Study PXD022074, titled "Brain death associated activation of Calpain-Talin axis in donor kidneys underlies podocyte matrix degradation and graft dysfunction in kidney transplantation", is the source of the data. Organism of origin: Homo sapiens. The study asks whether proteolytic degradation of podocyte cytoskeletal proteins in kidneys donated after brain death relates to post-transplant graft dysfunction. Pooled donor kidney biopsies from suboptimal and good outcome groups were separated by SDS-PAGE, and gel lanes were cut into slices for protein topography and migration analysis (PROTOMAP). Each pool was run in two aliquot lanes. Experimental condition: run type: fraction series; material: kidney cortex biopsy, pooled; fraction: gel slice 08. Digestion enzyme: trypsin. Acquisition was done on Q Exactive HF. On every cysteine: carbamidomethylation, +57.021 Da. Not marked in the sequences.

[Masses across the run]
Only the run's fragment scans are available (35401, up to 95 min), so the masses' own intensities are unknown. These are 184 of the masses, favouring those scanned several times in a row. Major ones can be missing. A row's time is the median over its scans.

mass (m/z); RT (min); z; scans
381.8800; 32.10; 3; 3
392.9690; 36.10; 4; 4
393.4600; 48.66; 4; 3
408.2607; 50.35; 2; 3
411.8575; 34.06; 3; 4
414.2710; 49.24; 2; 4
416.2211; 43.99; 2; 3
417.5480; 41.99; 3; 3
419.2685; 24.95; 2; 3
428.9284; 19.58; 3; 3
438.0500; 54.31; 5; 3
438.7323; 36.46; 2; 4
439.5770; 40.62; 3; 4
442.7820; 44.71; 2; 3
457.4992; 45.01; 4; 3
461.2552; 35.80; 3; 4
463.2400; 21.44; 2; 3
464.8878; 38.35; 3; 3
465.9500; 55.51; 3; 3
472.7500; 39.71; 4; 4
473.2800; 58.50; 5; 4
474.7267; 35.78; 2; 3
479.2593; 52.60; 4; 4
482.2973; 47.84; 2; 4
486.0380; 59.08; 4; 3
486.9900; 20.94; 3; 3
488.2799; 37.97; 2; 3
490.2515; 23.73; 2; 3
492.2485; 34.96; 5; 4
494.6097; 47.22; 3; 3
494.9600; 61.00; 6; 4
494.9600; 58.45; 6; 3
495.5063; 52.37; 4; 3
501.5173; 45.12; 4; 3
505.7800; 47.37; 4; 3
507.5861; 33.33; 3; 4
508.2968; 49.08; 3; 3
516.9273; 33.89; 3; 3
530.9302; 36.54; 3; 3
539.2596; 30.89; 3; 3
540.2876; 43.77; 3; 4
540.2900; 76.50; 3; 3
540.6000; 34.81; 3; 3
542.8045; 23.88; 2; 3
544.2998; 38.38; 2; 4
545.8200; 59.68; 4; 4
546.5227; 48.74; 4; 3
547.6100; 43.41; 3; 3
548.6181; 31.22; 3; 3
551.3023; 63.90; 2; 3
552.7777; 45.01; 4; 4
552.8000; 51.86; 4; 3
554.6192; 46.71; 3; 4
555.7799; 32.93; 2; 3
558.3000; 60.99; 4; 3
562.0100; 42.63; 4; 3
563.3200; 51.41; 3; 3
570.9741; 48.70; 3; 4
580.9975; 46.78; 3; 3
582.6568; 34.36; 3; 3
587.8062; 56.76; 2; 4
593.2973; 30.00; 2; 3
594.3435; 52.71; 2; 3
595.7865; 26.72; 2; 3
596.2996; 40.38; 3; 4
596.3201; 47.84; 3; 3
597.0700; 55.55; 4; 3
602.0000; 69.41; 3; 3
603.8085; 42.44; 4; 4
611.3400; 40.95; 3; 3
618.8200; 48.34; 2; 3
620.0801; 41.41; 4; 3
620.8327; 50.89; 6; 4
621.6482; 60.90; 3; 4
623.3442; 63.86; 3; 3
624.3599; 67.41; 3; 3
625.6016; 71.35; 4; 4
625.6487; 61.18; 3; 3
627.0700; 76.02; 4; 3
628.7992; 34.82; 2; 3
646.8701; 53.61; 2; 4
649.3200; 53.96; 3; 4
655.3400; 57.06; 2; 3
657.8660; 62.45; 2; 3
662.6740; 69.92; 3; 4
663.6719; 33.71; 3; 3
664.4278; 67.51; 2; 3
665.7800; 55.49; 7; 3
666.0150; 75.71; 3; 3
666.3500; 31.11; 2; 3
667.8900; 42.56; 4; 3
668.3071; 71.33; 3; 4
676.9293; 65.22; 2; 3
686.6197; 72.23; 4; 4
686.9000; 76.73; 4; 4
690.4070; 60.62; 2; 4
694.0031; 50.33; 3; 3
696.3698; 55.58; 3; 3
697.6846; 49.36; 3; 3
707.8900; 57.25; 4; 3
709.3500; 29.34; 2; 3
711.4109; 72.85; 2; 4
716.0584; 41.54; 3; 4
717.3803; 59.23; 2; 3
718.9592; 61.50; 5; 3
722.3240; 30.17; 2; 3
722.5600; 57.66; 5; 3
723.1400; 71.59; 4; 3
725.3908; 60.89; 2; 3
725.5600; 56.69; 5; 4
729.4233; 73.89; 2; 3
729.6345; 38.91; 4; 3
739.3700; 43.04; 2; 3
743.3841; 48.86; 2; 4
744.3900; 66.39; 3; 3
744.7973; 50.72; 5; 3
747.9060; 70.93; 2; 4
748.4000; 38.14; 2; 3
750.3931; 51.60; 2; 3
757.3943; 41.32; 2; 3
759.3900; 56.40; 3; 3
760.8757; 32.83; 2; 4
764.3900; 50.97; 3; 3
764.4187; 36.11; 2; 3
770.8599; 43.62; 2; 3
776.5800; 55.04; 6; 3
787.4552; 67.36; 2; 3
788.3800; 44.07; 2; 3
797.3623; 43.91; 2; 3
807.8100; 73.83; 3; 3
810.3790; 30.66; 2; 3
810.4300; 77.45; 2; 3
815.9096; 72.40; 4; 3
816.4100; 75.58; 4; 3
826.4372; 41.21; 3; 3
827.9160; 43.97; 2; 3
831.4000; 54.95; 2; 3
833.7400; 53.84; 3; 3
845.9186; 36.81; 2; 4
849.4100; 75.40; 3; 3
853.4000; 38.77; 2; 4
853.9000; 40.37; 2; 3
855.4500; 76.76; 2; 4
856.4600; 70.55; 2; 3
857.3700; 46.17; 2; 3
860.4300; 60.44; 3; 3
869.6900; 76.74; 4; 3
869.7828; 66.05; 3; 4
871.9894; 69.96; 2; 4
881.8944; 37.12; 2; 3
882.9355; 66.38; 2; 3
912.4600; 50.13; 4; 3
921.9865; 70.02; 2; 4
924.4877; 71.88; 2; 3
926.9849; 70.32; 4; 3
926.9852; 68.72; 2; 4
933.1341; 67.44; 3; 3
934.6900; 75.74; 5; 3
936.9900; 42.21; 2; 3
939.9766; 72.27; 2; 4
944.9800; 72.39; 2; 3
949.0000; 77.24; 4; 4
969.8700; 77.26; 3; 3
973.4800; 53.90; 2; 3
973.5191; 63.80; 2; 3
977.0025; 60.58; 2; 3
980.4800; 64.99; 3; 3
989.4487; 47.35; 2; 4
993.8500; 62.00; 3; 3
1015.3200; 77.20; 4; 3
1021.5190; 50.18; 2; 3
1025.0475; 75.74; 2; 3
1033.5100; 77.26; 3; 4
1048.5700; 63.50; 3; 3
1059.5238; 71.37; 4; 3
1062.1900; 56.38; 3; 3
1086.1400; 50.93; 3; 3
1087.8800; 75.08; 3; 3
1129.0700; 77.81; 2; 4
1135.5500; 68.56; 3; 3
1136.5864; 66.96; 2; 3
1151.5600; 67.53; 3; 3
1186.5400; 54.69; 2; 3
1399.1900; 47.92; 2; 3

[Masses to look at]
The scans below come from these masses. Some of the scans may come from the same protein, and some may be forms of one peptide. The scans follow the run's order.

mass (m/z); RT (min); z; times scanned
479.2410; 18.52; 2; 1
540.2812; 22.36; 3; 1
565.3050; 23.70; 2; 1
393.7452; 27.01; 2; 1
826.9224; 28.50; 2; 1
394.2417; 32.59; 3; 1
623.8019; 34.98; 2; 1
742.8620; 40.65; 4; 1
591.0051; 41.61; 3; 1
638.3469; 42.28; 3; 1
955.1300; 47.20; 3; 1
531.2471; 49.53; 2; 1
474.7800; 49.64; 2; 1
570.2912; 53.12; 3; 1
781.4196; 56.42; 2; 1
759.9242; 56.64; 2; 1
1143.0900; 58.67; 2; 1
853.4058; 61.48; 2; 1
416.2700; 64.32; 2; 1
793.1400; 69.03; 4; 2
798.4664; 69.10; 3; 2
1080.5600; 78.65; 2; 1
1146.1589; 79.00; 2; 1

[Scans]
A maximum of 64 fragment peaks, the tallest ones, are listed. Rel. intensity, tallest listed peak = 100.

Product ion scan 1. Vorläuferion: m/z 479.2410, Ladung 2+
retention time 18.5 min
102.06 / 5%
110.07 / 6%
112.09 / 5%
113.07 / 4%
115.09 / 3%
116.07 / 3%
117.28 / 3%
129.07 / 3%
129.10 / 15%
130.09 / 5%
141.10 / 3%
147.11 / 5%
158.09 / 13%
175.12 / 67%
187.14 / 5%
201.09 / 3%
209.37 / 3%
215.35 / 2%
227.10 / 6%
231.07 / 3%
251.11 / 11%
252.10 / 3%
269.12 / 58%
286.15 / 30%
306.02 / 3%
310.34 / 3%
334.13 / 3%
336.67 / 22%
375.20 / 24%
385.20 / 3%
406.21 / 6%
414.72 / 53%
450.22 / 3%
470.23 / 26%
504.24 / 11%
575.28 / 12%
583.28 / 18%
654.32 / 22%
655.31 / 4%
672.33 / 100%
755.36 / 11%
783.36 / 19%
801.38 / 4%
Marked peaks: 175.12 = y1; 375.20 = y3; 504.24 = y4; 575.28 = y5; 672.33 = y6; 336.67 = y6²⁺; 414.72 = y7²⁺; 286.15 = b2; 583.28 = b5; 654.32 = b6; 783.36 = b7; 158.09 = y1-NH3; 406.21 = y7-NH3²⁺; 269.12 = b2-NH3; 102.06 = a1; 755.36 = a7; 470.23 = prec-H2O²⁺; 201.09 = AE internal; 112.09 = immonium R-NH3
Top candidate: ERPAEAER - high
Source protein: Guanine nucleotide exchange factor VAV2 (VAV2, P52735)

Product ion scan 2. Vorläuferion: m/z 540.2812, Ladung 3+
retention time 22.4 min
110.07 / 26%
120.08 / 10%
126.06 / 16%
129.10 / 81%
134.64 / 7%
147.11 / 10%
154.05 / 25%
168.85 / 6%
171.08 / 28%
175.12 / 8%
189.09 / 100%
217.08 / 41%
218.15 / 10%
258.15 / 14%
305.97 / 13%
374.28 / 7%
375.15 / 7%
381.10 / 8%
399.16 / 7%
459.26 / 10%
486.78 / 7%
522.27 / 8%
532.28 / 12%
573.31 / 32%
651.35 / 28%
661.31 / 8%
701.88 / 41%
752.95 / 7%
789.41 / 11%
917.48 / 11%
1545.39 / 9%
Marked peaks: 147.11 = y1; 218.15 = y2; 532.28 = y5; 661.31 = y6; 789.41 = y7; 459.26 = y8²⁺; 573.31 = y10²⁺; 651.35 = y12²⁺; 701.88 = y13²⁺; 217.08 = b2; 375.15 = b4; 129.10 = y1-H2O; 189.09 = a2; 258.15 = KE internal
Top candidate: SETGVLDKKEGEQAK - high
Source protein: Volume-regulated anion channel subunit LRRC8A (LRRC8A, Q8IWT6)

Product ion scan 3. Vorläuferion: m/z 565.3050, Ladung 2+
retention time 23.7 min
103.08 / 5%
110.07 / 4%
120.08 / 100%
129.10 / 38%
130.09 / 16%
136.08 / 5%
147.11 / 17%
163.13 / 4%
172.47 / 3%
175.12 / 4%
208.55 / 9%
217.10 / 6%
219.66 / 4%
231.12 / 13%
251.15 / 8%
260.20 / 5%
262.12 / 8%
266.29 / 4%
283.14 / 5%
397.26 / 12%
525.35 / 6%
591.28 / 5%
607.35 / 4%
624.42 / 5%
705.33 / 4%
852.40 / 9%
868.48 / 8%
Marked peaks: 147.11 = y1; 260.20 = y2; 397.26 = y3; 525.35 = y4; 624.42 = y5; 868.48 = y7; 262.12 = b2; 129.10 = y1-H2O; 130.09 = y1-NH3; 852.40 = b7-H2O; 251.15 = HI internal; 110.07 = immonium H; 120.08 = immonium F
Top candidate: FNDEVKHIK - high
Source protein: Guanine nucleotide exchange factor VAV2 (VAV2, P52735)

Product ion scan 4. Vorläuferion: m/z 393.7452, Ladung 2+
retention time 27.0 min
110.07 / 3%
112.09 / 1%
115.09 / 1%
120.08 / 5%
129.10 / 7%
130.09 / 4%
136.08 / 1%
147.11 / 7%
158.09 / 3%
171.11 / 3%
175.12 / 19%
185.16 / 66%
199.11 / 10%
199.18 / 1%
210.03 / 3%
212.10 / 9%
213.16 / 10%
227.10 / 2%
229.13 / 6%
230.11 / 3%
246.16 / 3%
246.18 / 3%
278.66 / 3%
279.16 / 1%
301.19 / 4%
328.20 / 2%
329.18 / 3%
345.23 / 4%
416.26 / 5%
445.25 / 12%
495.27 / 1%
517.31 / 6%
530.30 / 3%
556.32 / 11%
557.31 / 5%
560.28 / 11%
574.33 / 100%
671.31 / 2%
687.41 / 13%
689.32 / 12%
Marked peaks: 175.12 = y1; 246.16 = y2; 345.23 = y3; 416.26 = y4; 517.31 = y5; 574.33 = y6; 687.41 = y7; 213.16 = b2; 158.09 = y1-NH3; 229.13 = y2-NH3; 328.20 = y3-NH3; 556.32 = y6-H2O; 557.31 = y6-NH3; 278.66 = y6-H2O²⁺; 185.16 = a2; 171.11 = IG internal; 212.10 = GTA-H2O internal; 230.11 = GTA internal; 329.18 = GTAV internal; 112.09 = immonium R-NH3
Top candidate: VIGTAVAR - high
Source protein: Guanine nucleotide exchange factor VAV2 (VAV2, P52735)

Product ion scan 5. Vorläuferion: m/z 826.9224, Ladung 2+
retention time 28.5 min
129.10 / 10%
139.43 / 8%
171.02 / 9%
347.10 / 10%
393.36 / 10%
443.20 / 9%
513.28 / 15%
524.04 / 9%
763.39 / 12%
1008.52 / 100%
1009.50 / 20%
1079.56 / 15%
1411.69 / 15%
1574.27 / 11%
Marked peaks: 513.28 = y5; 1008.52 = y10; 1079.56 = y11; 1411.69 = y15
Top candidate: QLSSSAAPAAQQPPGSR - fairly high
Source protein: Two pore channel protein 1 (TPCN1, Q9ULQ1)

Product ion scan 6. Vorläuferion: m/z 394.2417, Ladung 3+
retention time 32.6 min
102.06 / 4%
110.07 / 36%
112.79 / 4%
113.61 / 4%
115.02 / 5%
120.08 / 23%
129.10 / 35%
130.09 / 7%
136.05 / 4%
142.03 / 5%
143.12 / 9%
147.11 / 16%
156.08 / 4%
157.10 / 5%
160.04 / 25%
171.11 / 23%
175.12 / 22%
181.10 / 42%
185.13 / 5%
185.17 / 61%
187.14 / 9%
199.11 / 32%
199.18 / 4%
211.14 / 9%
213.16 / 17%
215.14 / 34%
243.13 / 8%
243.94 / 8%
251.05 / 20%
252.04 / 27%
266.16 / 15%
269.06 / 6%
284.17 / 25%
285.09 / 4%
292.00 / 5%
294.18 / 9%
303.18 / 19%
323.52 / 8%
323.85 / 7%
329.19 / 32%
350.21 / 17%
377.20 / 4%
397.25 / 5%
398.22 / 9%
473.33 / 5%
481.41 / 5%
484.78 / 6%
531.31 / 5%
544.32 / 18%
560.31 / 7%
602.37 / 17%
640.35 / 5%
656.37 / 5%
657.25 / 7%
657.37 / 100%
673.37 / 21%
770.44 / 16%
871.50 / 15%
Marked peaks: 175.12 = y1; 303.18 = y2; 560.31 = y4; 657.37 = y5; 329.19 = y5²⁺; 770.44 = y6; 871.50 = y7; 484.78 = y8²⁺; 323.52 = y8³⁺; 213.16 = b2; 185.17 = a2; 102.06 = immonium E
Top candidate: VLPTIPKEQR - high
Source protein: Coatomer subunit beta' (COPB2, P35606)

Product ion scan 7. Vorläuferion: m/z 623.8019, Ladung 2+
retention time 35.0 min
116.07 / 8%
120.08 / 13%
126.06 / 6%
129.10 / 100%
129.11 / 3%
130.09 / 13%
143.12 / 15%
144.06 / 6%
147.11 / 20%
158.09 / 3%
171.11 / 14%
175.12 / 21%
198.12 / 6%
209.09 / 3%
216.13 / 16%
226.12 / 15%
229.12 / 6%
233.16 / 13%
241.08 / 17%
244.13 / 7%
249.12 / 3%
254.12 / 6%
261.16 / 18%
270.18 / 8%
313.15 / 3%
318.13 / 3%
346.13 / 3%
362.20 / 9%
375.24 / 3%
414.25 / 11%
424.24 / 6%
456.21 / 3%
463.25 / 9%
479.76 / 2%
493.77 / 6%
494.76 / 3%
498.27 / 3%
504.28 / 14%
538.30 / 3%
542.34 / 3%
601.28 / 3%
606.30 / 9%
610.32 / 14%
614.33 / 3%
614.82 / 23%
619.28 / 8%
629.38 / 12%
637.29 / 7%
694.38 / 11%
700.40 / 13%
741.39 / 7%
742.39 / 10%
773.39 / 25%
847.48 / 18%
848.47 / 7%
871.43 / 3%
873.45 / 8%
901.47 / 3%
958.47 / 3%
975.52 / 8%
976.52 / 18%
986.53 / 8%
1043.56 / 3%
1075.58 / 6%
Marked peaks: 147.11 = y1; 261.16 = y2; 362.20 = y3; 463.25 = y4; 610.32 = y5; 773.39 = y6; 901.47 = y7; 494.76 = y8²⁺; 144.06 = b1; 346.13 = b3; 637.29 = b5; 129.10 = y1-H2O; 130.09 = y1-NH3; 244.13 = y2-NH3; 241.08 = b2-H2O; 456.21 = b4-H2O; 619.28 = b5-H2O; 116.07 = a1; 318.13 = a3; 120.08 = immonium F
Top candidate: [Acetyl]-TDSKYFTTNK - high
Source protein: AP-2 complex subunit beta (AP2B1, P63010)
Apparently also in the isolation window: GIVEFASKPAAR, charge 2, m/z 623.35; its peaks: 171.11 = b2; 175.12 = y1; 270.18 = b3; 414.25 = y4; 542.34 = y5; 847.48 = y8; 976.52 = y9; 1075.58 = y10

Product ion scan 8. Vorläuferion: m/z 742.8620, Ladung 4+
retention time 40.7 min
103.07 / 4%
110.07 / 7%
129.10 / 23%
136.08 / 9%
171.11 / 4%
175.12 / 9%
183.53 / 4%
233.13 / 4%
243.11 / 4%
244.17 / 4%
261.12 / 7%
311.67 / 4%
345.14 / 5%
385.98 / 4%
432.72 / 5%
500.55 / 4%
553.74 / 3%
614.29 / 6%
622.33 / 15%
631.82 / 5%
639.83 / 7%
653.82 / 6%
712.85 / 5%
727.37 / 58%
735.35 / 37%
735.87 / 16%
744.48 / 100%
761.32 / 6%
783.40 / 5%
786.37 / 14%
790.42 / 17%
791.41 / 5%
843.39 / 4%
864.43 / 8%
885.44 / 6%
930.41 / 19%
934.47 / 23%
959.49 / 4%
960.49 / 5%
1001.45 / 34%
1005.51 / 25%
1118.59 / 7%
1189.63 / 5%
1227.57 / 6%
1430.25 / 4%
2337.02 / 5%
Marked peaks: no ion series assigned
Top candidate: no reliable match

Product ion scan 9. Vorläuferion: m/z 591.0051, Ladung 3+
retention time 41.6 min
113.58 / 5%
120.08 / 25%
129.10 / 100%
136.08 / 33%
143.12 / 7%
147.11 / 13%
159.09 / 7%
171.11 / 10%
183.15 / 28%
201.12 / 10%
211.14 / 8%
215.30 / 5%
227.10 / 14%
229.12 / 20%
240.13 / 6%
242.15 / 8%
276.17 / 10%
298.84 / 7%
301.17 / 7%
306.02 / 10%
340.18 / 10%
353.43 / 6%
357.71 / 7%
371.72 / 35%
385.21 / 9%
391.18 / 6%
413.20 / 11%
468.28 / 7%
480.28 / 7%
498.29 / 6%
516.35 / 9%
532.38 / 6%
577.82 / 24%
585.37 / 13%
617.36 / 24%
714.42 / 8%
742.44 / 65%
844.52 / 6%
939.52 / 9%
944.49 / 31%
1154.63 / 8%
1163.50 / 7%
Marked peaks: 147.11 = y1; 516.35 = y4; 742.44 = y6; 371.72 = y6²⁺; 944.49 = y8; 1154.63 = y10; 577.82 = y10²⁺; 276.17 = b2; 617.36 = b5; 714.42 = b6; 357.71 = b6²⁺; 129.10 = y1-H2O; 340.18 = PEL internal; 413.20 = PISD internal; 468.28 = PELK internal; 120.08 = immonium F
Top candidate: FKEVIPISDPELKQK - high
Source protein: Serine/threonine-protein phosphatase 4 regulatory subunit 3A (PPP4R3A, Q6IN85)

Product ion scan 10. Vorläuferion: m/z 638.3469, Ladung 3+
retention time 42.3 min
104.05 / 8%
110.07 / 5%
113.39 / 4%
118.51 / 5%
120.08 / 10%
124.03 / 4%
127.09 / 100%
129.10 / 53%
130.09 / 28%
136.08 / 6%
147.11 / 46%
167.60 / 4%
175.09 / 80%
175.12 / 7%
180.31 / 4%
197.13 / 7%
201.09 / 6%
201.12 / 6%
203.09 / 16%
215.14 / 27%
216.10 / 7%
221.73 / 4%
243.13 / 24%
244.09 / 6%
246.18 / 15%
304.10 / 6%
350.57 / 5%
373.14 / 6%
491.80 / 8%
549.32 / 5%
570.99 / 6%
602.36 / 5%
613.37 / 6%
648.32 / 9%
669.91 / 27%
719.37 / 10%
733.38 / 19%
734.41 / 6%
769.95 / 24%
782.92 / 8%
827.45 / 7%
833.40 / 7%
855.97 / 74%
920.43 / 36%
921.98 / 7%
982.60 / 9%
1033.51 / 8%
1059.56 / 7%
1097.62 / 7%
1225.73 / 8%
Marked peaks: 147.11 = y1; 246.18 = y2; 982.60 = y9; 491.80 = y9²⁺; 549.32 = y10²⁺; 1225.73 = y11; 613.37 = y11²⁺; 669.91 = y12²⁺; 769.95 = y14²⁺; 855.97 = y16²⁺; 570.99 = y16³⁺; 203.09 = b2; 129.10 = y1-H2O; 130.09 = y1-NH3; 175.09 = a2; 201.09 = AE internal; 215.14 = EI-CO internal; 243.13 = EI internal; 244.09 = GDA internal; 304.10 = MGD internal; 373.14 = GDAE internal; 104.05 = immonium M
Top candidate: AMGDAEIKDGERLPLAVK - high
Source protein: Coatomer subunit beta' (COPB2, P35606)

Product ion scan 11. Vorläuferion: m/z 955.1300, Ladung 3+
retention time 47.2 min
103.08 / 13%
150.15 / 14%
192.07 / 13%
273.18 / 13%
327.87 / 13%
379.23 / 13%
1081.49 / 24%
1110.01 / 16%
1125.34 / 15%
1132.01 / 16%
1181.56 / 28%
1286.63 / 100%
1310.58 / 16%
Marked peaks: 1081.49 = y18²⁺; 1132.01 = y19²⁺; 1181.56 = y20²⁺; 1286.63 = y22²⁺
Top candidate: QYPLVTPNEERNVMEEGKDFQPSR - low
Source protein: Coatomer subunit beta' (COPB2, P35606), if the peptide is right

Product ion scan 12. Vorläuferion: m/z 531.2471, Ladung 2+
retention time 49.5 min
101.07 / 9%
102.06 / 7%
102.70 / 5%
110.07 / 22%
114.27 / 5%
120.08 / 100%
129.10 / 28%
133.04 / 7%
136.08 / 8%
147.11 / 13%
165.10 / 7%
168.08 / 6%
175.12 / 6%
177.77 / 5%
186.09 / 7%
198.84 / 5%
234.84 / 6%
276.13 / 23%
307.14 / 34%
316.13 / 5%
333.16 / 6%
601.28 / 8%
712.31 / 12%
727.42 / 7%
Marked peaks: 147.11 = y1; 307.14 = y2; 601.28 = y4; 186.09 = b2; 333.16 = b3; 129.10 = y1-H2O; 712.31 = y5-NH3; 168.08 = b2-H2O; 316.13 = b3-NH3; 101.07 = a1; 276.13 = FQ internal; 120.08 = immonium F; 133.04 = immonium C(cam)
Top candidate: QGFQFFCK - fairly high
Source protein: Guanine nucleotide exchange factor VAV2 (VAV2, P52735)

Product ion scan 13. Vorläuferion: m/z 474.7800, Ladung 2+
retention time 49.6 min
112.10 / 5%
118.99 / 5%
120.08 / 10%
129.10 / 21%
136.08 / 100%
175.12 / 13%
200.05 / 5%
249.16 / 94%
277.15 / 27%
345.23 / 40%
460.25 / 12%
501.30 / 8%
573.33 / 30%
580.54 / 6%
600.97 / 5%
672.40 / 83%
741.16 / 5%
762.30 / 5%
Marked peaks: 175.12 = y1; 345.23 = y3; 460.25 = y4; 573.33 = y5; 672.40 = y6; 277.15 = b2; 249.16 = a2; 136.08 = immonium Y
Top candidate: YIVIDGLR - high
Source protein: Volume-regulated anion channel subunit LRRC8A (LRRC8A, Q8IWT6)

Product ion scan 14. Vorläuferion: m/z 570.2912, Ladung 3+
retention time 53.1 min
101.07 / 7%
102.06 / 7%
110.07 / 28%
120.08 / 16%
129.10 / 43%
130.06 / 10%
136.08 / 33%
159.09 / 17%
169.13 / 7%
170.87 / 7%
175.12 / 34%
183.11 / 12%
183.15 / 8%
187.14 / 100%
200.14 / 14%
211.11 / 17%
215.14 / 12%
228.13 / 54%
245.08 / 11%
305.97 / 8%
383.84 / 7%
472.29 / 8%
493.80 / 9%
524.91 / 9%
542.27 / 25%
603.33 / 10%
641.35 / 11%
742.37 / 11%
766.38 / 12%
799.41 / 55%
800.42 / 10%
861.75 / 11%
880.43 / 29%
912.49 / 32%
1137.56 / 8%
Marked peaks: 175.12 = y1; 472.29 = y4; 603.33 = y5; 766.38 = y6; 880.43 = y7; 1137.56 = y9; 215.14 = b2; 228.13 = y4-NH3²⁺; 187.14 = a2; 245.08 = ED internal; 102.06 = immonium E; 136.08 = immonium Y
Top candidate: TLEDIEKNYMSPLR - high
Source protein: Guanine nucleotide exchange factor VAV2 (VAV2, P52735)

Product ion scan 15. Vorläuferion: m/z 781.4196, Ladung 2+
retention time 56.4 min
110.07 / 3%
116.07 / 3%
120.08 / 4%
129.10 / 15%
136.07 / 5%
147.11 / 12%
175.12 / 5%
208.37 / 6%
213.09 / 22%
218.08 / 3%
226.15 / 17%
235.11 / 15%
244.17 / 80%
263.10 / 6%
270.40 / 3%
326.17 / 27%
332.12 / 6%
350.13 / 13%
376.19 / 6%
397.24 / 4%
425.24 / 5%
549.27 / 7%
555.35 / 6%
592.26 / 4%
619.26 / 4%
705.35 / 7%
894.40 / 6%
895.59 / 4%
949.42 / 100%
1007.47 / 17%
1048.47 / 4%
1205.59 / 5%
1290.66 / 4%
Marked peaks: 147.11 = y1; 244.17 = y2; 555.35 = y5; 895.59 = y8; 263.10 = b2; 350.13 = b3; 894.40 = b8; 1205.59 = b11; 129.10 = y1-H2O; 226.15 = y2-H2O; 332.12 = b3-H2O; 235.11 = a2; 120.08 = immonium F
Top candidate: DFSMADKVLPTIPK - high
Source protein: Coatomer subunit beta' (COPB2, P35606)

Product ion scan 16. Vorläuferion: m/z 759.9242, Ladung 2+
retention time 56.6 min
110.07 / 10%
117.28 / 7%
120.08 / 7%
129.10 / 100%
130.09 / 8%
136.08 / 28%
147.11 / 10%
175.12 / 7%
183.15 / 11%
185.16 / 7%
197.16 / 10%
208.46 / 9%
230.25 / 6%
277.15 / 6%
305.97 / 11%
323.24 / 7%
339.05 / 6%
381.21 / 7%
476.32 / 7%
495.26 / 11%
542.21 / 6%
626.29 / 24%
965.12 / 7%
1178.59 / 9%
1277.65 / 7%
Marked peaks: 147.11 = y1; 381.21 = y3; 495.26 = y4; 626.29 = y5; 1178.59 = y9; 1277.65 = y10; 129.10 = y1-H2O; 130.09 = y1-NH3; 323.24 = b3-H2O; 136.08 = immonium Y
Top candidate: KLVYLYLMNYAK - high
Source protein: AP-2 complex subunit beta (AP2B1, P63010) (or a close relative)

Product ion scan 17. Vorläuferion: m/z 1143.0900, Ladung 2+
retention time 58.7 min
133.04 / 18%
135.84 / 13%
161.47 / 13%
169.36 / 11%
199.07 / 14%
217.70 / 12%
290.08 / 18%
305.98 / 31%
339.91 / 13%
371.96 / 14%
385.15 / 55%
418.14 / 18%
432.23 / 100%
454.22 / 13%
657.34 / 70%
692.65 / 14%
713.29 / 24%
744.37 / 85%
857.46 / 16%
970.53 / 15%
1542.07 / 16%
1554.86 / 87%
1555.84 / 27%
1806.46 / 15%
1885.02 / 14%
Marked peaks: no ion series assigned
Top candidate: not identified

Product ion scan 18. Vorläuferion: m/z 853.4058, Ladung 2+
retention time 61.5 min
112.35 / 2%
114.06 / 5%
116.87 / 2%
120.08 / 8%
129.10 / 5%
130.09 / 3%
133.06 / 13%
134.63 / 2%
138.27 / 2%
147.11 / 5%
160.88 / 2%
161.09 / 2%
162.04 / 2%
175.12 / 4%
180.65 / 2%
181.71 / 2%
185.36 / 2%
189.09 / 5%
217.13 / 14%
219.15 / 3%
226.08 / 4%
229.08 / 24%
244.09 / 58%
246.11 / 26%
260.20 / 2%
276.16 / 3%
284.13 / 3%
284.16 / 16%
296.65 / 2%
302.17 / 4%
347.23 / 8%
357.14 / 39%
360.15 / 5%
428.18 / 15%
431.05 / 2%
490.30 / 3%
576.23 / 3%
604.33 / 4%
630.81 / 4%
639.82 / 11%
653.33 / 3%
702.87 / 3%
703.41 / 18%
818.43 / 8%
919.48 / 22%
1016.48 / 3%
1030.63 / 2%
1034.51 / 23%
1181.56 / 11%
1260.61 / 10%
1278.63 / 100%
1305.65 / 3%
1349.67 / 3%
Marked peaks: 175.12 = y1; 276.16 = y2; 490.30 = y4; 604.33 = y5; 703.41 = y6; 818.43 = y7; 919.48 = y8; 1034.51 = y9; 1278.63 = y11; 639.82 = y11²⁺; 1349.67 = y12; 114.06 = b1; 229.08 = b2; 357.14 = b3; 428.18 = b4; 1260.61 = y11-H2O; 630.81 = y11-H2O²⁺; 244.09 = DQ internal; 360.15 = PFD internal; 576.23 = PFDTD internal; 120.08 = immonium F
Top candidate: [Acetyl]-ADQAPFDTDVNTLTR - high
Source protein: Fructose-1,6-bisphosphatase 1 (FBP1, P09467)

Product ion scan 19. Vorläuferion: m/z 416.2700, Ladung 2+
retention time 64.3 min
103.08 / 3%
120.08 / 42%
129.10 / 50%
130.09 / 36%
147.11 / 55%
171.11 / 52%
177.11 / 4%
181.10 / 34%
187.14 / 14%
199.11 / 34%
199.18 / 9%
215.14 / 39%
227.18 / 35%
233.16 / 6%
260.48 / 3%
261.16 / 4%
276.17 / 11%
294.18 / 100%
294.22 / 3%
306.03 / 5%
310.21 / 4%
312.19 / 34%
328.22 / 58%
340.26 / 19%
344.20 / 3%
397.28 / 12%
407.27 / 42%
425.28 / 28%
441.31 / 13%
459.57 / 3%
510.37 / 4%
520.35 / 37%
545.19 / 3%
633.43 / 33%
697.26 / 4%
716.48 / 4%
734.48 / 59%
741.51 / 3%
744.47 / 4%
Marked peaks: 147.11 = y1; 294.18 = y2; 407.27 = y3; 520.35 = y4; 633.43 = y5; 199.11 = b2; 312.19 = b3; 425.28 = b4; 129.10 = y1-H2O; 130.09 = y1-NH3; 276.17 = y2-H2O; 181.10 = b2-H2O; 171.11 = a2; 397.28 = a4; 199.18 = LL-CO internal; 227.18 = LL internal; 233.16 = IF-CO internal; 261.16 = IF internal; 340.26 = LLI internal; 120.08 = immonium F
Top candidate: [Delta:H(2)C(2)]-TALLIFK - fairly high
Source protein: Two pore channel protein 1 (TPCN1, Q9ULQ1)

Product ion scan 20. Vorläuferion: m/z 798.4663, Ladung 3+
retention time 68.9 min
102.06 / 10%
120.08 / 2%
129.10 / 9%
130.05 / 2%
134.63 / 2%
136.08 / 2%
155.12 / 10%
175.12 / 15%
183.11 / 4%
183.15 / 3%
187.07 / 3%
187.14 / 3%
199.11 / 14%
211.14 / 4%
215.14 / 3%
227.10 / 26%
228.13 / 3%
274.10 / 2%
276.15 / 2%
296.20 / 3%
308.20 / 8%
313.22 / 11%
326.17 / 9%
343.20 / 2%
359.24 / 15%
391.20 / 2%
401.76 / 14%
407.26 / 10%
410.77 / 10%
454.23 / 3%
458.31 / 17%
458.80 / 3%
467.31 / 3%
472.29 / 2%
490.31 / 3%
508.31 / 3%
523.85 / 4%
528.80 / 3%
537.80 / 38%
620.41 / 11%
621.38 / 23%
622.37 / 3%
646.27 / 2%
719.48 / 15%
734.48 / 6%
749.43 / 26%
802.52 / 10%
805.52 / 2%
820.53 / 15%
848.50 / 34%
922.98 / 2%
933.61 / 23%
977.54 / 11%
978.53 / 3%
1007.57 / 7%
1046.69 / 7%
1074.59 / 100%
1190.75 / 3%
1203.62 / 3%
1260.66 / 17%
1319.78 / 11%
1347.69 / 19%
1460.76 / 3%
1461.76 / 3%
Marked peaks: 175.12 = y1; 359.24 = y3; 458.31 = y4; 621.38 = y5; 749.43 = y6; 848.50 = y7; 977.54 = y8; 1074.59 = y9; 537.80 = y9²⁺; 1203.62 = y10; 1260.66 = y11; 1347.69 = y12; 1460.76 = y13; 313.22 = b3; 620.41 = b6; 719.48 = b7; 820.53 = b8; 410.77 = b8²⁺; 933.61 = b9; 467.31 = b9²⁺; 1046.69 = b10; 523.85 = b10²⁺; 1190.75 = b12; 1319.78 = b13; 528.80 = y9-H2O²⁺; 296.20 = b3-NH3; 490.31 = b5-NH3; 802.52 = b8-H2O; 401.76 = b8-H2O²⁺; 183.15 = PL-CO internal; 187.07 = GE internal; 187.14 = TL-CO internal; 199.11 = EP-CO internal; 211.14 = PL internal; 215.14 = TL internal; 227.10 = EP internal; 228.13 = VQ internal; 274.10 = SGE internal; 308.20 = PPL internal; 326.17 = PEV internal; 391.20 = VQY internal; 407.26 = PPLV internal; 454.23 = PEVQ internal; 102.06 = immonium E; 136.08 = immonium Y; 1461.76 = y13 13C
Top candidate: KLAPPLVTLLSGEPEVQYVALR - high
Source protein: AP-2 complex subunit beta (AP2B1, P63010)

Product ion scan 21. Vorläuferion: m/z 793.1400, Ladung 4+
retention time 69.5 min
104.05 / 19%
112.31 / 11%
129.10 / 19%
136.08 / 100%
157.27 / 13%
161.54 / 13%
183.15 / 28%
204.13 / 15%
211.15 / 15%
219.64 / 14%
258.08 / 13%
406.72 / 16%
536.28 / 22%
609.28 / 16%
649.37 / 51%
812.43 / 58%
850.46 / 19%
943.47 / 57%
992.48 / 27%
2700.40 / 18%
Marked peaks: no ion series assigned
Top candidate: unassigned

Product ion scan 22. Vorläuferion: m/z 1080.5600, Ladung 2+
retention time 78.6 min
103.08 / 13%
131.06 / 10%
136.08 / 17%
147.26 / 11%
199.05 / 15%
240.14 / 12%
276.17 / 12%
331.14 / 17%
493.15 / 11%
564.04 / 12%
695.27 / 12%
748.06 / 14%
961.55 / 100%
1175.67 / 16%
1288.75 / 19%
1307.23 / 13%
Marked peaks: 276.17 = y2; 961.55 = y9; 1175.67 = y11; 1288.75 = y12; 331.14 = b3; 136.08 = immonium Y
Top candidate: ACVAYCFITIPSLAGIFTR - fairly high
Source protein: VPS35 endosomal protein-sorting factor-like (VPS35L, Q7Z3J2)

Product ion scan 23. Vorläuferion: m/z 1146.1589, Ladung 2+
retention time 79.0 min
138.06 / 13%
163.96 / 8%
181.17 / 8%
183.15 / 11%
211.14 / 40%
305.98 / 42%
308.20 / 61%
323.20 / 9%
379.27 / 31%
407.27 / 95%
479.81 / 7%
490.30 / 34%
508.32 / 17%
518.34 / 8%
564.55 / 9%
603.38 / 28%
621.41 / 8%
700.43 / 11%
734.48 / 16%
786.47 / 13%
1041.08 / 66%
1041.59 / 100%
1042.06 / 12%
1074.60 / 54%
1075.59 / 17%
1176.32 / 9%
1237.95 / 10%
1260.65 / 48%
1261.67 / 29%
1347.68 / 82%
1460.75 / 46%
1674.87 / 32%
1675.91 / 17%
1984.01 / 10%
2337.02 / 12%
Marked peaks: 1074.60 = y9; 1260.65 = y11; 1347.68 = y12; 1460.75 = y13; 1041.08 = y19²⁺; 211.14 = b2; 308.20 = b3; 518.34 = b5; 700.43 = b7-H2O; 183.15 = a2; 407.27 = PPLV internal; 1041.59 = y19²⁺ 13C
Top candidate: [Delta:H(2)C(2)]-LAPPLVTLLSGEPEVQYVALR - low
Source protein: AP-2 complex subunit beta (AP2B1, P63010), if the peptide is right

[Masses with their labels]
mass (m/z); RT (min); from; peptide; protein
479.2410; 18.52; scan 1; ERPAEAER; VAV2
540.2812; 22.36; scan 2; SETGVLDKKEGEQAK; LRRC8A
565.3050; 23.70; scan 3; FNDEVKHIK; VAV2
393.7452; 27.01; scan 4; VIGTAVAR; VAV2
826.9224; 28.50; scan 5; QLSSSAAPAAQQPPGSR; TPCN1
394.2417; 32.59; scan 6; VLPTIPKEQR; COPB2
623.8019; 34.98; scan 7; [Acetyl]-TDSKYFTTNK; AP2B1
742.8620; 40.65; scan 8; not assigned; -
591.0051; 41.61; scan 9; FKEVIPISDPELKQK; PPP4R3A
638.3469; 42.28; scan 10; AMGDAEIKDGERLPLAVK; COPB2
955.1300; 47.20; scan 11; QYPLVTPNEERNVMEEGKDFQPSR (uncertain); COPB2, if the peptide is right
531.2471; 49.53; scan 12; QGFQFFCK; VAV2
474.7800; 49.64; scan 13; YIVIDGLR; LRRC8A
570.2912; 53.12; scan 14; TLEDIEKNYMSPLR; VAV2
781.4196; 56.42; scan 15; DFSMADKVLPTIPK; COPB2
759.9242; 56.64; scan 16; KLVYLYLMNYAK; AP2B1 (or a close relative)
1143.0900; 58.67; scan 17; not assigned; -
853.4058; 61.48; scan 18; [Acetyl]-ADQAPFDTDVNTLTR; FBP1
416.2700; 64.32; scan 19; [Delta:H(2)C(2)]-TALLIFK; TPCN1
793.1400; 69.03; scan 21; not assigned; -
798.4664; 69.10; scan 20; KLAPPLVTLLSGEPEVQYVALR; AP2B1
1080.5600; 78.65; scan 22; ACVAYCFITIPSLAGIFTR; VPS35L
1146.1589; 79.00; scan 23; [Delta:H(2)C(2)]-LAPPLVTLLSGEPEVQYVALR (only a guess); AP2B1, if the peptide is right

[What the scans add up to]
- Scans 1, 3, 4, 12 and 14: 5 peptides of Guanine nucleotide exchange factor VAV2 (VAV2, P52735). These scans cover residues 216-229, 488-495, 699-706, 713-721 and 817-824 of its 878 residues.
- Scans 2 and 13: 2 peptides of Volume-regulated anion channel subunit LRRC8A (LRRC8A, Q8IWT6). These scans cover residues 227-241 and 534-541 of its 810 residues.
- Scans 5 and 19: 2 peptides of Two pore channel protein 1 (TPCN1, Q9ULQ1). These scans cover residues 426-432 and 793-809 of its 816 residues.
- Scans 6, 10 and 15: 3 peptides of Coatomer subunit beta' (COPB2, P35606). These scans cover residues 329-346 and 602-618 of its 906 residues. Scan 11 may belong here too.
- Scans 7, 16 and 20: 3 peptides of AP-2 complex subunit beta (AP2B1, P63010). These scans cover residues 2-11, 67-78 and 283-304 of its 937 residues. 1 of the peptides could also come from a close relative. Scan 23 may belong here too.